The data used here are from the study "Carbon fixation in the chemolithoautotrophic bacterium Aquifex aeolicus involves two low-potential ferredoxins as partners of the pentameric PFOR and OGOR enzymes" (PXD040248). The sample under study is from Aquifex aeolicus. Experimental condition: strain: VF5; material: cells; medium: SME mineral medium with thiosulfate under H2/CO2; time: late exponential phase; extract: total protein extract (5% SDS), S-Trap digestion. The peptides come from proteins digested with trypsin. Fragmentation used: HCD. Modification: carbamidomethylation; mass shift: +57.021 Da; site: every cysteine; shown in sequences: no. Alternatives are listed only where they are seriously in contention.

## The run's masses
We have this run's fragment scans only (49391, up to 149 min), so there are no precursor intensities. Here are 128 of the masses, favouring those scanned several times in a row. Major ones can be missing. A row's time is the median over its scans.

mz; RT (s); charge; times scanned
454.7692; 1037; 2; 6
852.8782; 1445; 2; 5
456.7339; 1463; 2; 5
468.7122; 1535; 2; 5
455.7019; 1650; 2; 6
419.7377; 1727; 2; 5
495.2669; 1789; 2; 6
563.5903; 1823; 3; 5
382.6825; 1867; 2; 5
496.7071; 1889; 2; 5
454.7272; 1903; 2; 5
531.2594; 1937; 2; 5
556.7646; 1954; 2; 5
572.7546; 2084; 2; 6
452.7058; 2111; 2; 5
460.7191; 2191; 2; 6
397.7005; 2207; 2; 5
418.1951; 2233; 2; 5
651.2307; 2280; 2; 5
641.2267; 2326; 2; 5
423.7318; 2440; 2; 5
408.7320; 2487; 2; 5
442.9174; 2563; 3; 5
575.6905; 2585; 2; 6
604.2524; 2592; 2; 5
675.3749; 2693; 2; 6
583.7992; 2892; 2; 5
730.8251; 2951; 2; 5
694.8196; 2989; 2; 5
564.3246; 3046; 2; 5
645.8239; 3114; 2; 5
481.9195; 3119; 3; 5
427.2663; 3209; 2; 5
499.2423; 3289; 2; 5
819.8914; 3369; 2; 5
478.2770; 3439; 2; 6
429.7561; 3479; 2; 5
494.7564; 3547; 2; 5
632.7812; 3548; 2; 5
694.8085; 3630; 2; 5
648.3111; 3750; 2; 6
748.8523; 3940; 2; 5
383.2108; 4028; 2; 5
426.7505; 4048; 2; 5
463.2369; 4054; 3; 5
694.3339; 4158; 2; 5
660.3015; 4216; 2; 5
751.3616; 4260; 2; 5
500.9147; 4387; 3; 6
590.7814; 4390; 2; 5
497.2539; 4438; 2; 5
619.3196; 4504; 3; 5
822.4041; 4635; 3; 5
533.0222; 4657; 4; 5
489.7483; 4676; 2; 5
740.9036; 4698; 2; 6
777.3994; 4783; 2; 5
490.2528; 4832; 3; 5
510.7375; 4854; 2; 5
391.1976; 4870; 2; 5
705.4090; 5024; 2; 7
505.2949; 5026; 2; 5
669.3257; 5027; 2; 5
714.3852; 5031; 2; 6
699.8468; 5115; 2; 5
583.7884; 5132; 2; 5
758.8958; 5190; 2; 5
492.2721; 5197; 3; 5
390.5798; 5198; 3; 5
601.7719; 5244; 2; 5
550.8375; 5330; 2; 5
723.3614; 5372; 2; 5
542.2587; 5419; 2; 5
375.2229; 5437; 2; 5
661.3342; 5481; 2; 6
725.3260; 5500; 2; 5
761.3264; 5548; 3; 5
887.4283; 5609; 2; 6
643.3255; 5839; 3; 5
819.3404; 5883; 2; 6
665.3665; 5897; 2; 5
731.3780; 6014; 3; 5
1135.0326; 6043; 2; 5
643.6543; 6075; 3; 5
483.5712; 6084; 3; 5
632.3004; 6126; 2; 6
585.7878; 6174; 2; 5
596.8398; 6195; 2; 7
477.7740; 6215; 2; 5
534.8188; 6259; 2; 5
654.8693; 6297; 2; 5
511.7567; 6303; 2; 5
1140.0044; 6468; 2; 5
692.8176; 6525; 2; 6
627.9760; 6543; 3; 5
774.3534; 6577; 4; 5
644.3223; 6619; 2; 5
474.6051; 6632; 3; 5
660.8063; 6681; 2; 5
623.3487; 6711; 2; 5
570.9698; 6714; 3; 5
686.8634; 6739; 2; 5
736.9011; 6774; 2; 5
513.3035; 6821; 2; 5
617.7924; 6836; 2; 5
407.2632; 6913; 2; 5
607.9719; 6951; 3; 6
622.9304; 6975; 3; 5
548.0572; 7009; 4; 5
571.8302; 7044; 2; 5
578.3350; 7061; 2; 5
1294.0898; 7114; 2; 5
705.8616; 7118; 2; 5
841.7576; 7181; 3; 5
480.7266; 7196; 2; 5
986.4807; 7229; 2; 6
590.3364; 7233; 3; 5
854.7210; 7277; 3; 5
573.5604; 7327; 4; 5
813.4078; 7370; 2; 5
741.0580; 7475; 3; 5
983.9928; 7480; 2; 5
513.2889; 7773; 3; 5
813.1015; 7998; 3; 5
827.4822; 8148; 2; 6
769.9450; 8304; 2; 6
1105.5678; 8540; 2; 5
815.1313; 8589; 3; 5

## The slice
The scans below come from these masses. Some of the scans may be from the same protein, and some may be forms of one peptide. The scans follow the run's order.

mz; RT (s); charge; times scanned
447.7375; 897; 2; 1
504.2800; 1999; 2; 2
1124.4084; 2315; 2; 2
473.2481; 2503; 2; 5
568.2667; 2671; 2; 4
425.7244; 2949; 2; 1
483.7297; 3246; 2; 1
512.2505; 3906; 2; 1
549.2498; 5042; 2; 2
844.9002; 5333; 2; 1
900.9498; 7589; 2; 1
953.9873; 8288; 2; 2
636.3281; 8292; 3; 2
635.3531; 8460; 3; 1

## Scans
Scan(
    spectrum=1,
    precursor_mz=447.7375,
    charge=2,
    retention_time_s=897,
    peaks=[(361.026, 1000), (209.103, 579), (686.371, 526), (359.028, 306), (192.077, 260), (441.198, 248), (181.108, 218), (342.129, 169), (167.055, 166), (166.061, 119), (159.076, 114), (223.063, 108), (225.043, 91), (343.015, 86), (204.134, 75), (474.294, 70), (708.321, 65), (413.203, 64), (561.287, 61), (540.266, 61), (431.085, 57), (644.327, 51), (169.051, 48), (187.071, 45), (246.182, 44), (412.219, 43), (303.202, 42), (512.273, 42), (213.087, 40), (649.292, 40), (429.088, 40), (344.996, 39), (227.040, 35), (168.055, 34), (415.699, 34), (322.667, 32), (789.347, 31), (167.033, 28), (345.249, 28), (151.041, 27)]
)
Labelled peaks: y_2 +VK = 246.182, y_3 +V = 345.249, y_4 +E = 474.294, y_6 +PD = 686.371, y_7^2+ +H = 412.219, b_2 +AH = 209.103, b_6 = 649.292, a_2 = 181.108, int(PDE) = 342.129, int(PDEV) = 441.198, int(PDEVV) = 540.266
Sequence: AHPDEVVK 0.98
Source protein: 3-isopropylmalate dehydratase large subunit (leuC, O67078)

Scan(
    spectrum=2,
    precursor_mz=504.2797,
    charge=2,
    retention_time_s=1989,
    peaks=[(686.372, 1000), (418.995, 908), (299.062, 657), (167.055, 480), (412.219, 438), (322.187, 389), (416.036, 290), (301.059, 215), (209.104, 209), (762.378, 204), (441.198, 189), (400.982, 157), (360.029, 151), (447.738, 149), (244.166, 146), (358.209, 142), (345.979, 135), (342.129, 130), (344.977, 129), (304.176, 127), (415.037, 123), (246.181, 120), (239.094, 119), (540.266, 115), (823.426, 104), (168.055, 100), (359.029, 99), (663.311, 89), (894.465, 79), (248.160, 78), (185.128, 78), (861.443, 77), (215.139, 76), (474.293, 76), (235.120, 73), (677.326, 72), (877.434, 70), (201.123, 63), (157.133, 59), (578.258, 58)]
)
Compared with scan 1, this peptide measures about 113.08 Da heavier. Recurring here: that scan's y_2, y_4, y_6 and y_7^2+. Shifted by that mass: that scan's b_2 to 322.187 (b_3 here), b_6 to 762.378 (b_7 here).
Labelled peaks: y_2 +VK = 246.181, y_4 +EV = 474.293, y_6 +PD = 686.372, y_7 +H = 823.426, y_7^2+ = 412.219, y_8 +A = 894.465, y_8^2+ = 447.738, b_2 +IA = 185.128, b_3 +H = 322.187, b_6 +PDE = 663.311, b_7 +V = 762.378, b_8 +V = 861.443, y_8-NH3 = 877.434, b_3-H2O = 304.176, a_2 = 157.133, int(PDE) = 342.129, int(PDEV) = 441.198, int(PDEVV) = 540.266
Sequence: IAHPDEVVK 0.99
Source protein: 3-isopropylmalate dehydratase large subunit (leuC, O67078)

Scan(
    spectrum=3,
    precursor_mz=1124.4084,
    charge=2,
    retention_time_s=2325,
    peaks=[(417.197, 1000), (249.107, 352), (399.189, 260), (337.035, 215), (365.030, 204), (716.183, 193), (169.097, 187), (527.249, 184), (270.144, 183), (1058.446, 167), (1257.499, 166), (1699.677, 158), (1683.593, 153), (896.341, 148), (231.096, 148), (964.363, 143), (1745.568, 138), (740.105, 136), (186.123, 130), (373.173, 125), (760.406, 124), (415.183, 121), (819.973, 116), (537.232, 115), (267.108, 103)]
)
Labelled peaks: none
Sequence: no reliable match

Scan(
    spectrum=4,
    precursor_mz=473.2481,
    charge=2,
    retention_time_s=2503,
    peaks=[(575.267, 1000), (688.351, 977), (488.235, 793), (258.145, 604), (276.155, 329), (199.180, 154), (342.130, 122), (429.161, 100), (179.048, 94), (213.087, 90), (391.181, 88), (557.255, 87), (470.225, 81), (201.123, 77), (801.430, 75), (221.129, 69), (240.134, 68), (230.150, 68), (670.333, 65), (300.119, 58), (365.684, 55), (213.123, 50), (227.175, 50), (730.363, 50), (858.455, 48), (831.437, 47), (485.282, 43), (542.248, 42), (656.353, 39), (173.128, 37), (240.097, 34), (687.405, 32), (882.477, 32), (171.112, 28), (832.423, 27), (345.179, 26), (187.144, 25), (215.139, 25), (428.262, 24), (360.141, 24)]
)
Labelled peaks: y_2 +EK = 276.155, y_3 +D = 391.181, y_4 +P = 488.235, y_5 +S = 575.267, y_6 +I = 688.351, y_7 +I = 801.430, y_8 +G = 858.455, b_3 +SGI = 258.145, b_7 = 670.333, y_4-H2O = 470.225, y_5-H2O = 557.255, b_3-H2O = 240.134, a_3 = 230.150, int(GI) = 171.112, int(IS-CO) = 173.128, int(II-CO) = 199.180, int(IS) = 201.123, int(PD) = 213.087, int(II) = 227.175, int(SPD) = 300.119, int(PDE) = 342.130, int(SPDE) = 429.161
Sequence: SGIISPDEK 0.99
Source protein: 3-isopropylmalate dehydratase large subunit (leuC, O67078)

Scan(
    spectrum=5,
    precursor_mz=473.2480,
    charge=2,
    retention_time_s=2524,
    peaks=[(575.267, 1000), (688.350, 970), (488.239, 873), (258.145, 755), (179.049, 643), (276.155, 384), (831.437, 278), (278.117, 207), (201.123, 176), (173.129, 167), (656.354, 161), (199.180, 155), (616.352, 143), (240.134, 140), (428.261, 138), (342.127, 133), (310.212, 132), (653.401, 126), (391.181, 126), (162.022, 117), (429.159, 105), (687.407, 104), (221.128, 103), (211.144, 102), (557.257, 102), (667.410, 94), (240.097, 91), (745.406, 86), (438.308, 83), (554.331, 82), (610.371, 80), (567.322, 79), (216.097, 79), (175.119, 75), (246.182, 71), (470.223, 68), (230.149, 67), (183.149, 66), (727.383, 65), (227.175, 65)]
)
Same precursor as scan 4 and at about the same time. Shared peaks include scan 4's b_3, y_2, y_3, y_4, y_5 and y_6.
Labelled peaks: y_2 +EK = 276.155, y_3 +D = 391.181, y_4 +P = 488.239, y_5 +S = 575.267, y_6 +I = 688.350, b_3 +SGI = 258.145, y_4-H2O = 470.223, y_5-H2O = 557.257, b_3-H2O = 240.134, a_3 = 230.149, int(IS-CO) = 173.129, int(II-CO) = 199.180, int(IS) = 201.123, int(II) = 227.175, int(PDE) = 342.127, int(SPDE) = 429.159
Sequence: SGIISPDEK 0.99
Source protein: 3-isopropylmalate dehydratase large subunit (leuC, O67078)

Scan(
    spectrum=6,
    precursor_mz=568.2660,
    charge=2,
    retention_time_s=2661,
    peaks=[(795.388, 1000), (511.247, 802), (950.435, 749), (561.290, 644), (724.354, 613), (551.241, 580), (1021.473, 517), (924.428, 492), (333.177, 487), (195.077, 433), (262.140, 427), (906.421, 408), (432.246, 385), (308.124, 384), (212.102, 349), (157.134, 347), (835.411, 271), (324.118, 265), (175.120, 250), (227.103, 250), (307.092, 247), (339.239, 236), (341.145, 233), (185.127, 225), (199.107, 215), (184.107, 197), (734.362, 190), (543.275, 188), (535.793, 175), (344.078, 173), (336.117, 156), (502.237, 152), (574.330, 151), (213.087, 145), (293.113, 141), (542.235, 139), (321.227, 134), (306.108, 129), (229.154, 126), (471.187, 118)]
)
Labelled peaks: none
Sequence: not identified
A peptide near this m/z would explain some peaks: IADTCNTLAR, 2+, precursor 567.78. Ions: y_1 = 175.120, b_2 = 185.127, y_5 = 574.330, y_6 = 734.362, y_7 = 835.411, y_8 = 950.435, y_9 = 1021.473

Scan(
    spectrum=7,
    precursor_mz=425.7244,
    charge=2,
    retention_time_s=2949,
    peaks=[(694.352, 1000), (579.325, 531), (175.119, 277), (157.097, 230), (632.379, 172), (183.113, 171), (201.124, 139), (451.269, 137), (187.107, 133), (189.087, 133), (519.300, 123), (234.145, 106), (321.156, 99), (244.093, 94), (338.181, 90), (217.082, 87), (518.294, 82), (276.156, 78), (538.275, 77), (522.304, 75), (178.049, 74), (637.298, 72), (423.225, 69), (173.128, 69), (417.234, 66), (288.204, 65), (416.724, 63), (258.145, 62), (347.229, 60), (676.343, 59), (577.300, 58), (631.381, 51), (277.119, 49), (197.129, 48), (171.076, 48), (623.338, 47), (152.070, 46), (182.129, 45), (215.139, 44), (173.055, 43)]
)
Labelled peaks: y_1 +R = 175.119, y_2 +Y = 338.181, y_3 +L = 451.269, y_4 +A = 522.304, y_5 +G = 579.325, y_6 +D = 694.352, b_2 +GV = 157.097, y_2-NH3 = 321.156, int(DG) = 173.055, int(DGA) = 244.093
Sequence: GVDGALYR 0.99
Source protein: 3-isopropylmalate dehydratase large subunit (leuC, O67078)

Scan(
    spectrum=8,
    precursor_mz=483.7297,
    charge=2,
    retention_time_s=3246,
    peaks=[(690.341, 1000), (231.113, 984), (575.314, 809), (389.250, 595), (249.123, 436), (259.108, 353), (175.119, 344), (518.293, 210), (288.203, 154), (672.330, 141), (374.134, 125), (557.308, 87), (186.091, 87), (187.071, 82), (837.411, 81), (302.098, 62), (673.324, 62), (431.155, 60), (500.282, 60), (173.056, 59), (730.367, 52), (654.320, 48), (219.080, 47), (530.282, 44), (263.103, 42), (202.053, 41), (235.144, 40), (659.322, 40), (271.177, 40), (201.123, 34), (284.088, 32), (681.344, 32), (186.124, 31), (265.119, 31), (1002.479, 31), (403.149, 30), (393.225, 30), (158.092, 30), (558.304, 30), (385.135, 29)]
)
Labelled peaks: y_1 +R = 175.119, y_2 +I = 288.203, y_3 +T = 389.250, y_4 +E = 518.293, y_5 +G = 575.314, y_6 +D = 690.341, y_7 +F = 837.411, y_1-NH3 = 158.092, y_2-NH3 = 271.177, y_4-H2O = 500.282, y_5-H2O = 557.308, y_6-H2O = 672.330, b_2-H2O = 259.108, b_3-H2O = 374.134, b_4-H2O = 431.155, a_2 = 249.123, int(DG) = 173.056, int(GE) = 187.071, int(FD) = 263.103, int(DGE-H2O) = 284.088, int(DGE) = 302.098, int(DGET) = 403.149
Sequence: EFDGETIR 0.99
Source protein: 3-isopropylmalate dehydratase large subunit (leuC, O67078)

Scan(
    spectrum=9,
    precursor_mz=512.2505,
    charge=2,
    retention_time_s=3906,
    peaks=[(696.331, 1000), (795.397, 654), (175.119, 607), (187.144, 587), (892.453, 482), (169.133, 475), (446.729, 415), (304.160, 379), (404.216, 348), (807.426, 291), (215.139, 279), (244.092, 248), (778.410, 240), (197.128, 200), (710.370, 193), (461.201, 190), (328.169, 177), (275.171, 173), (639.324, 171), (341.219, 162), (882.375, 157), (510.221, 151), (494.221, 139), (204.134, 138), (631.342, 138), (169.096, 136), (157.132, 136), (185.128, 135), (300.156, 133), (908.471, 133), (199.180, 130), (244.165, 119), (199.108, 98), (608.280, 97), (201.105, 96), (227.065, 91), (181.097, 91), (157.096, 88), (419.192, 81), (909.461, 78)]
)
Labelled peaks: y_1 +R = 175.119, y_2 +E = 304.160, y_6 = 696.331, y_7 +V = 795.397, y_8 +P = 892.453, y_8^2+ = 446.729, b_3 +MPV = 328.169, a_2 = 201.105
Sequence: MPVGTSFER 0.99
Source protein: Cation efflux (AcrB/AcrD/AcrF family) (acrD4, O66977)

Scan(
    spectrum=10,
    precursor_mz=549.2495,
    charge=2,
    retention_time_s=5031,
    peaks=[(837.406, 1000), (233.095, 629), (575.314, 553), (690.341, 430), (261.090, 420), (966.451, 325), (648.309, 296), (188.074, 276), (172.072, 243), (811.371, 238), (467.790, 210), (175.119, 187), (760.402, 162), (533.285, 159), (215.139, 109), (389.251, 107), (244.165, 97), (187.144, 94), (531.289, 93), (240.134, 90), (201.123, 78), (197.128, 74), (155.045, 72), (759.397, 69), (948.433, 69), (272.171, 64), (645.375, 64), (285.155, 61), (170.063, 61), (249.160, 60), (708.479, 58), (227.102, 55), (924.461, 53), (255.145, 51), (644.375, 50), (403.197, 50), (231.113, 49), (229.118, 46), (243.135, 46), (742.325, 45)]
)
Relative to scan 8, this peptide measures about 131.04 Da heavier. The peaks in common include that scan's y_1, y_3, y_5, y_6 and y_7.
Labelled peaks: y_1 +R = 175.119, y_3 +TI = 389.251, y_5 +GE = 575.314, y_6 +D = 690.341, y_7 +F = 837.406, y_8 +E = 966.451, b_2 +ME = 261.090, y_8-H2O = 948.433, a_2 = 233.095, int(TI-CO) = 187.144, int(TI-H2O) = 197.128, int(TI) = 215.139
Sequence: MEFDGETIR 0.99
Source protein: 3-isopropylmalate dehydratase large subunit (leuC, O67078)

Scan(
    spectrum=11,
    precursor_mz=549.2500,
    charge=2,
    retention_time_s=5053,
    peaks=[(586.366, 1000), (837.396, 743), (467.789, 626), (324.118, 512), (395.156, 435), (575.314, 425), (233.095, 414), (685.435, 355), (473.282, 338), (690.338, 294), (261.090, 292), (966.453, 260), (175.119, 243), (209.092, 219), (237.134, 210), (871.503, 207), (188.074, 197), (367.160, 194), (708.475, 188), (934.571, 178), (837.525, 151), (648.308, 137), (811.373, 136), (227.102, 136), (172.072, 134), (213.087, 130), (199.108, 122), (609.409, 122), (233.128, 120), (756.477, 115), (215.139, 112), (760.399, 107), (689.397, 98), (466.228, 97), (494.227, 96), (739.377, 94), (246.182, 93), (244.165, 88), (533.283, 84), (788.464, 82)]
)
The same precursor as scan 10 and at about the same time. The peaks in common include that scan's b_2, y_1, y_5, y_6, y_7 and y_8.
Labelled peaks: y_1 +R = 175.119, y_5 = 575.314, y_6 +D = 690.338, y_7 +F = 837.396, y_8 +E = 966.453, b_2 +ME = 261.090, a_2 = 233.095
Sequence: MEFDGETIR 0.99
Source protein: 3-isopropylmalate dehydratase large subunit (leuC, O67078)

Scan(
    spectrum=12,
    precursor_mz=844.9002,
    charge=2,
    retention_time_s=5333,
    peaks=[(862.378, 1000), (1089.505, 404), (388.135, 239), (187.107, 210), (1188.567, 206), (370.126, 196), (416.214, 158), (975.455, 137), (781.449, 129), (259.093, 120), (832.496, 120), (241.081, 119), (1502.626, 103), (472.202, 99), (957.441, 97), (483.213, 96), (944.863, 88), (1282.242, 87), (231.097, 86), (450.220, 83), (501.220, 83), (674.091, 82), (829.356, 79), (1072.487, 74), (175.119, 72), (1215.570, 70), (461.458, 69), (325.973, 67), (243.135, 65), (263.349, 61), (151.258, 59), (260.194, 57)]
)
Labelled peaks: y_4 = 450.220, y_8 = 862.378, y_9 +L = 975.455, y_10 +N = 1089.505, y_11 +V = 1188.567, b_2 +EE = 259.093, b_3 +E = 388.135, b_4 +L = 501.220, y_9-H2O = 957.441, y_10-NH3 = 1072.487, b_2-H2O = 241.081, b_3-H2O = 370.126, b_4-H2O = 483.213, a_2 = 231.097, int(EL) = 243.135
Sequence: EEELVNLPEGESSEK 0.99
Source protein: AAA+ ATPase domain-containing protein (aq_291, O66642)

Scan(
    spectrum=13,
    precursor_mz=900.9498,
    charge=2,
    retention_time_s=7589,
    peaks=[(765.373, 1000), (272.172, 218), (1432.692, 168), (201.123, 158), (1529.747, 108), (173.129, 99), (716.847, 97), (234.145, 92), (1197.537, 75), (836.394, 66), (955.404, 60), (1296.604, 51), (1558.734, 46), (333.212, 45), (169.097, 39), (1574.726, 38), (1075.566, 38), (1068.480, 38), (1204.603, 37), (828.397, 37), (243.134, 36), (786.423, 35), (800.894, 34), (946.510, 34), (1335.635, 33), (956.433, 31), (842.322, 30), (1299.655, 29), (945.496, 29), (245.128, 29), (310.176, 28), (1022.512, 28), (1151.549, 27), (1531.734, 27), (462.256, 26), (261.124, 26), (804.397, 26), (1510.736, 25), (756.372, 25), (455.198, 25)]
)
Labelled peaks: y_2 +SK = 234.145, y_3 +V = 333.212, y_4 +E = 462.256, y_8 = 946.510, y_10 +EE = 1204.603, y_11 +M = 1335.635, y_12 +P = 1432.692, y_12^2+ = 716.847, y_13 +P = 1529.747, y_13^2+ = 765.373, y_14^2+ +A = 800.894, b_2 +SI = 201.123, y_13-H2O^2+ = 756.372, a_2 = 173.129, int(AP) = 169.097, int(EI) = 243.134, int(PPME) = 455.198
Sequence: SIAPPMEEEEILEVSK 0.99
Source protein: AAA+ ATPase domain-containing protein (aq_291, O66642)

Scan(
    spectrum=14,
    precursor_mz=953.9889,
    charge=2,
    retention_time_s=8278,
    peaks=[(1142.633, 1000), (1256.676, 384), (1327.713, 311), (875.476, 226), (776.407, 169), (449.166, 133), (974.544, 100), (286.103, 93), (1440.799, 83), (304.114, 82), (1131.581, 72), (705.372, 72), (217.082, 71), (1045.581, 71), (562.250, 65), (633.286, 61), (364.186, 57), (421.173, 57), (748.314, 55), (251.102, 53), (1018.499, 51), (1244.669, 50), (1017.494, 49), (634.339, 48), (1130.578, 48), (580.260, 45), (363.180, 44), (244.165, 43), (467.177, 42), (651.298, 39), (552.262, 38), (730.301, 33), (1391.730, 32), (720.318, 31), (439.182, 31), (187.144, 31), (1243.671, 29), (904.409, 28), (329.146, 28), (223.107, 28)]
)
Labelled peaks: y_3 +MGR = 363.180, y_6 +SAI = 634.339, y_7 +A = 705.372, y_8 +A = 776.407, y_9 +V = 875.476, y_10 +V = 974.544, y_11 +A = 1045.581, y_12 +P = 1142.633, y_13 +N = 1256.676, y_14 +A = 1327.713, y_15 +L = 1440.799, b_2 +SE = 217.082, b_3 +S = 304.114, b_4 +Y = 467.177, b_5 +L = 580.260, b_6 +A = 651.298, b_3-H2O = 286.103, b_4-H2O = 449.166, b_5-H2O = 562.250, b_6-H2O = 633.286, b_7-NH3 = 748.314, a_4 = 439.182, a_5 = 552.262, int(SY-CO) = 223.107, int(SY) = 251.102, int(SYL) = 364.186
Sequence: SESYLANPAVVAASAIMGR 0.99
Source protein: 3-isopropylmalate dehydratase large subunit (leuC, O67078)
Likely also present: TLNDAFIILDEAQNATR, 2+, precursor 952.99. Ions: y_8 = 904.409, y_9 = 1017.494, y_10 = 1130.578, y_11 = 1243.671

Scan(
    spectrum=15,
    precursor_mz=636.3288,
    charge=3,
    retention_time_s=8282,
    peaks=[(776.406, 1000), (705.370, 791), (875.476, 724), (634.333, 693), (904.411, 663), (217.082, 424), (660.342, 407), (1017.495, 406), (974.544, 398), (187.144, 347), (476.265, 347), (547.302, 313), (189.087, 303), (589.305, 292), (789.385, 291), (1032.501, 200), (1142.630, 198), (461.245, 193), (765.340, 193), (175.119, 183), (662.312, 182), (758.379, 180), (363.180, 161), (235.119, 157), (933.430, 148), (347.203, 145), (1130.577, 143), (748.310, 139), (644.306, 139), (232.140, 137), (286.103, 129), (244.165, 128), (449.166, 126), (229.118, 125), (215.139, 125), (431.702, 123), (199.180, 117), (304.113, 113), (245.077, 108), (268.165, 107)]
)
Same neutral mass as scan 14, at another charge and at about the same time. Recurring here: scan 14's b_3, y_3, y_6, y_7, y_8, y_9, y_10 and y_12.
Labelled peaks: y_1 +R = 175.119, y_2 +G = 232.140, y_3 +M = 363.180, y_4 +I = 476.265, y_5 +A = 547.302, y_6 +S = 634.333, y_7 +A = 705.370, y_8 +A = 776.406, y_9 +V = 875.476, y_10 +V = 974.544, y_12 +PA = 1142.630, b_2 +SE = 217.082, b_3 +S = 304.113, b_7 = 765.340, b_9 +PA = 933.430, b_10 +V = 1032.501, b_3-H2O = 286.103, b_4-H2O = 449.166, b_7-NH3 = 748.310, a_2 = 189.087, int(PAV) = 268.165
Sequence: SESYLANPAVVAASAIMGR 0.99
Source protein: 3-isopropylmalate dehydratase large subunit (leuC, O67078)
Likely also present: TLNDAFIILDEAQNATR, 3+, precursor 635.66. Ions: b_2 = 215.139, y_3 = 347.203, y_4 = 461.245, y_5 = 589.305, y_6 = 660.342, b_6 = 662.312, y_7 = 789.385, y_8 = 904.411, y_9 = 1017.495, y_10 = 1130.577

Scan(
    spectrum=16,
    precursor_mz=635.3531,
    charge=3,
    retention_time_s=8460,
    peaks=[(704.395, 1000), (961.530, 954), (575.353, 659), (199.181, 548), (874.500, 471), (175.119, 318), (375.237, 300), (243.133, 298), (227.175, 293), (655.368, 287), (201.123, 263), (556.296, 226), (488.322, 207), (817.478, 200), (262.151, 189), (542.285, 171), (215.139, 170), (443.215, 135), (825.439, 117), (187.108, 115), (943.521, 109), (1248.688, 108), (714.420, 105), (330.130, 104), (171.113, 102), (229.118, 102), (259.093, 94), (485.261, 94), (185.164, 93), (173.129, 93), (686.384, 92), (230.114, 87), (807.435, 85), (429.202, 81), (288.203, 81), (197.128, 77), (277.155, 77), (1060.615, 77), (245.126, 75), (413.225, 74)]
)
Labelled peaks: y_1 +R = 175.119, y_2 +S = 262.151, y_3 +I = 375.237, y_4 +I = 488.322, y_5 +S = 575.353, y_6 +E = 704.395, y_7 +I = 817.478, y_8 +G = 874.500, y_9 +S = 961.530, y_10 +V = 1060.615, y_12 +ST = 1248.688, b_2 +II = 227.175, b_4 +EE = 485.261, b_5 +A = 556.296, b_6 +V = 655.368, y_2-NH3 = 245.126, y_6-H2O = 686.384, y_9-H2O = 943.521, b_8-H2O = 825.439, a_2 = 199.181, int(AV) = 171.113, int(TV-CO) = 173.129, int(VS) = 187.108, int(TV) = 201.123, int(IE-CO) = 215.139, int(IE) = 243.133, int(EE) = 259.093, int(EEA) = 330.130, int(EEAV) = 429.202, int(IEEA) = 443.215
Sequence: IIEEAVSTVSGIESIISR selected as M+1 0.99
Source protein: Cation efflux (AcrB/AcrD/AcrF family) (acrD4, O66977)

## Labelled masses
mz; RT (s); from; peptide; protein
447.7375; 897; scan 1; AHPDEVVK; leuC
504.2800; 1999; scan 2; IAHPDEVVK; leuC
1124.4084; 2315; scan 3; unassigned; -
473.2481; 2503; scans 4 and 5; SGIISPDEK; leuC
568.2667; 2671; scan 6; unassigned; -
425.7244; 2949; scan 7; GVDGALYR; leuC
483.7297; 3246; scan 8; EFDGETIR; leuC
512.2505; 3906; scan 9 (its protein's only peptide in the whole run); MPVGTSFER; acrD4 (rests on one peptide)
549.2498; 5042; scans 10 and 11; MEFDGETIR; leuC
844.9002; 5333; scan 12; EEELVNLPEGESSEK; AAA+ ATPase domain-containing protein (O66642)
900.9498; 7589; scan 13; SIAPPMEEEEILEVSK; AAA+ ATPase domain-containing protein (O66642)
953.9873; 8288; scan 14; SESYLANPAVVAASAIMGR; leuC
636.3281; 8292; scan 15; SESYLANPAVVAASAIMGR; leuC
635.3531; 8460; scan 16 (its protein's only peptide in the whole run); IIEEAVSTVSGIESIISR selected as M+1; acrD4 (rests on one peptide)

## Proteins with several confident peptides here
- Scans 1, 2, 4, 5, 7, 8, 10, 11, 14 and 15: 7 peptides of 3-isopropylmalate dehydratase large subunit (leuC, O67078). These scans cover residues 186-193, 195-203, 224-232 and 398-425 of its 432 residues.
- Scans 9 and 16: 2 peptides of Cation efflux (AcrB/AcrD/AcrF family) (acrD4, O66977). These scans cover residues 64-81 and 554-562 of its 1000 residues.
- Scans 12 and 13: 2 peptides of AAA+ ATPase domain-containing protein (aq_291, O66642). These scans cover residues 230-245 and 389-403 of its 492 residues.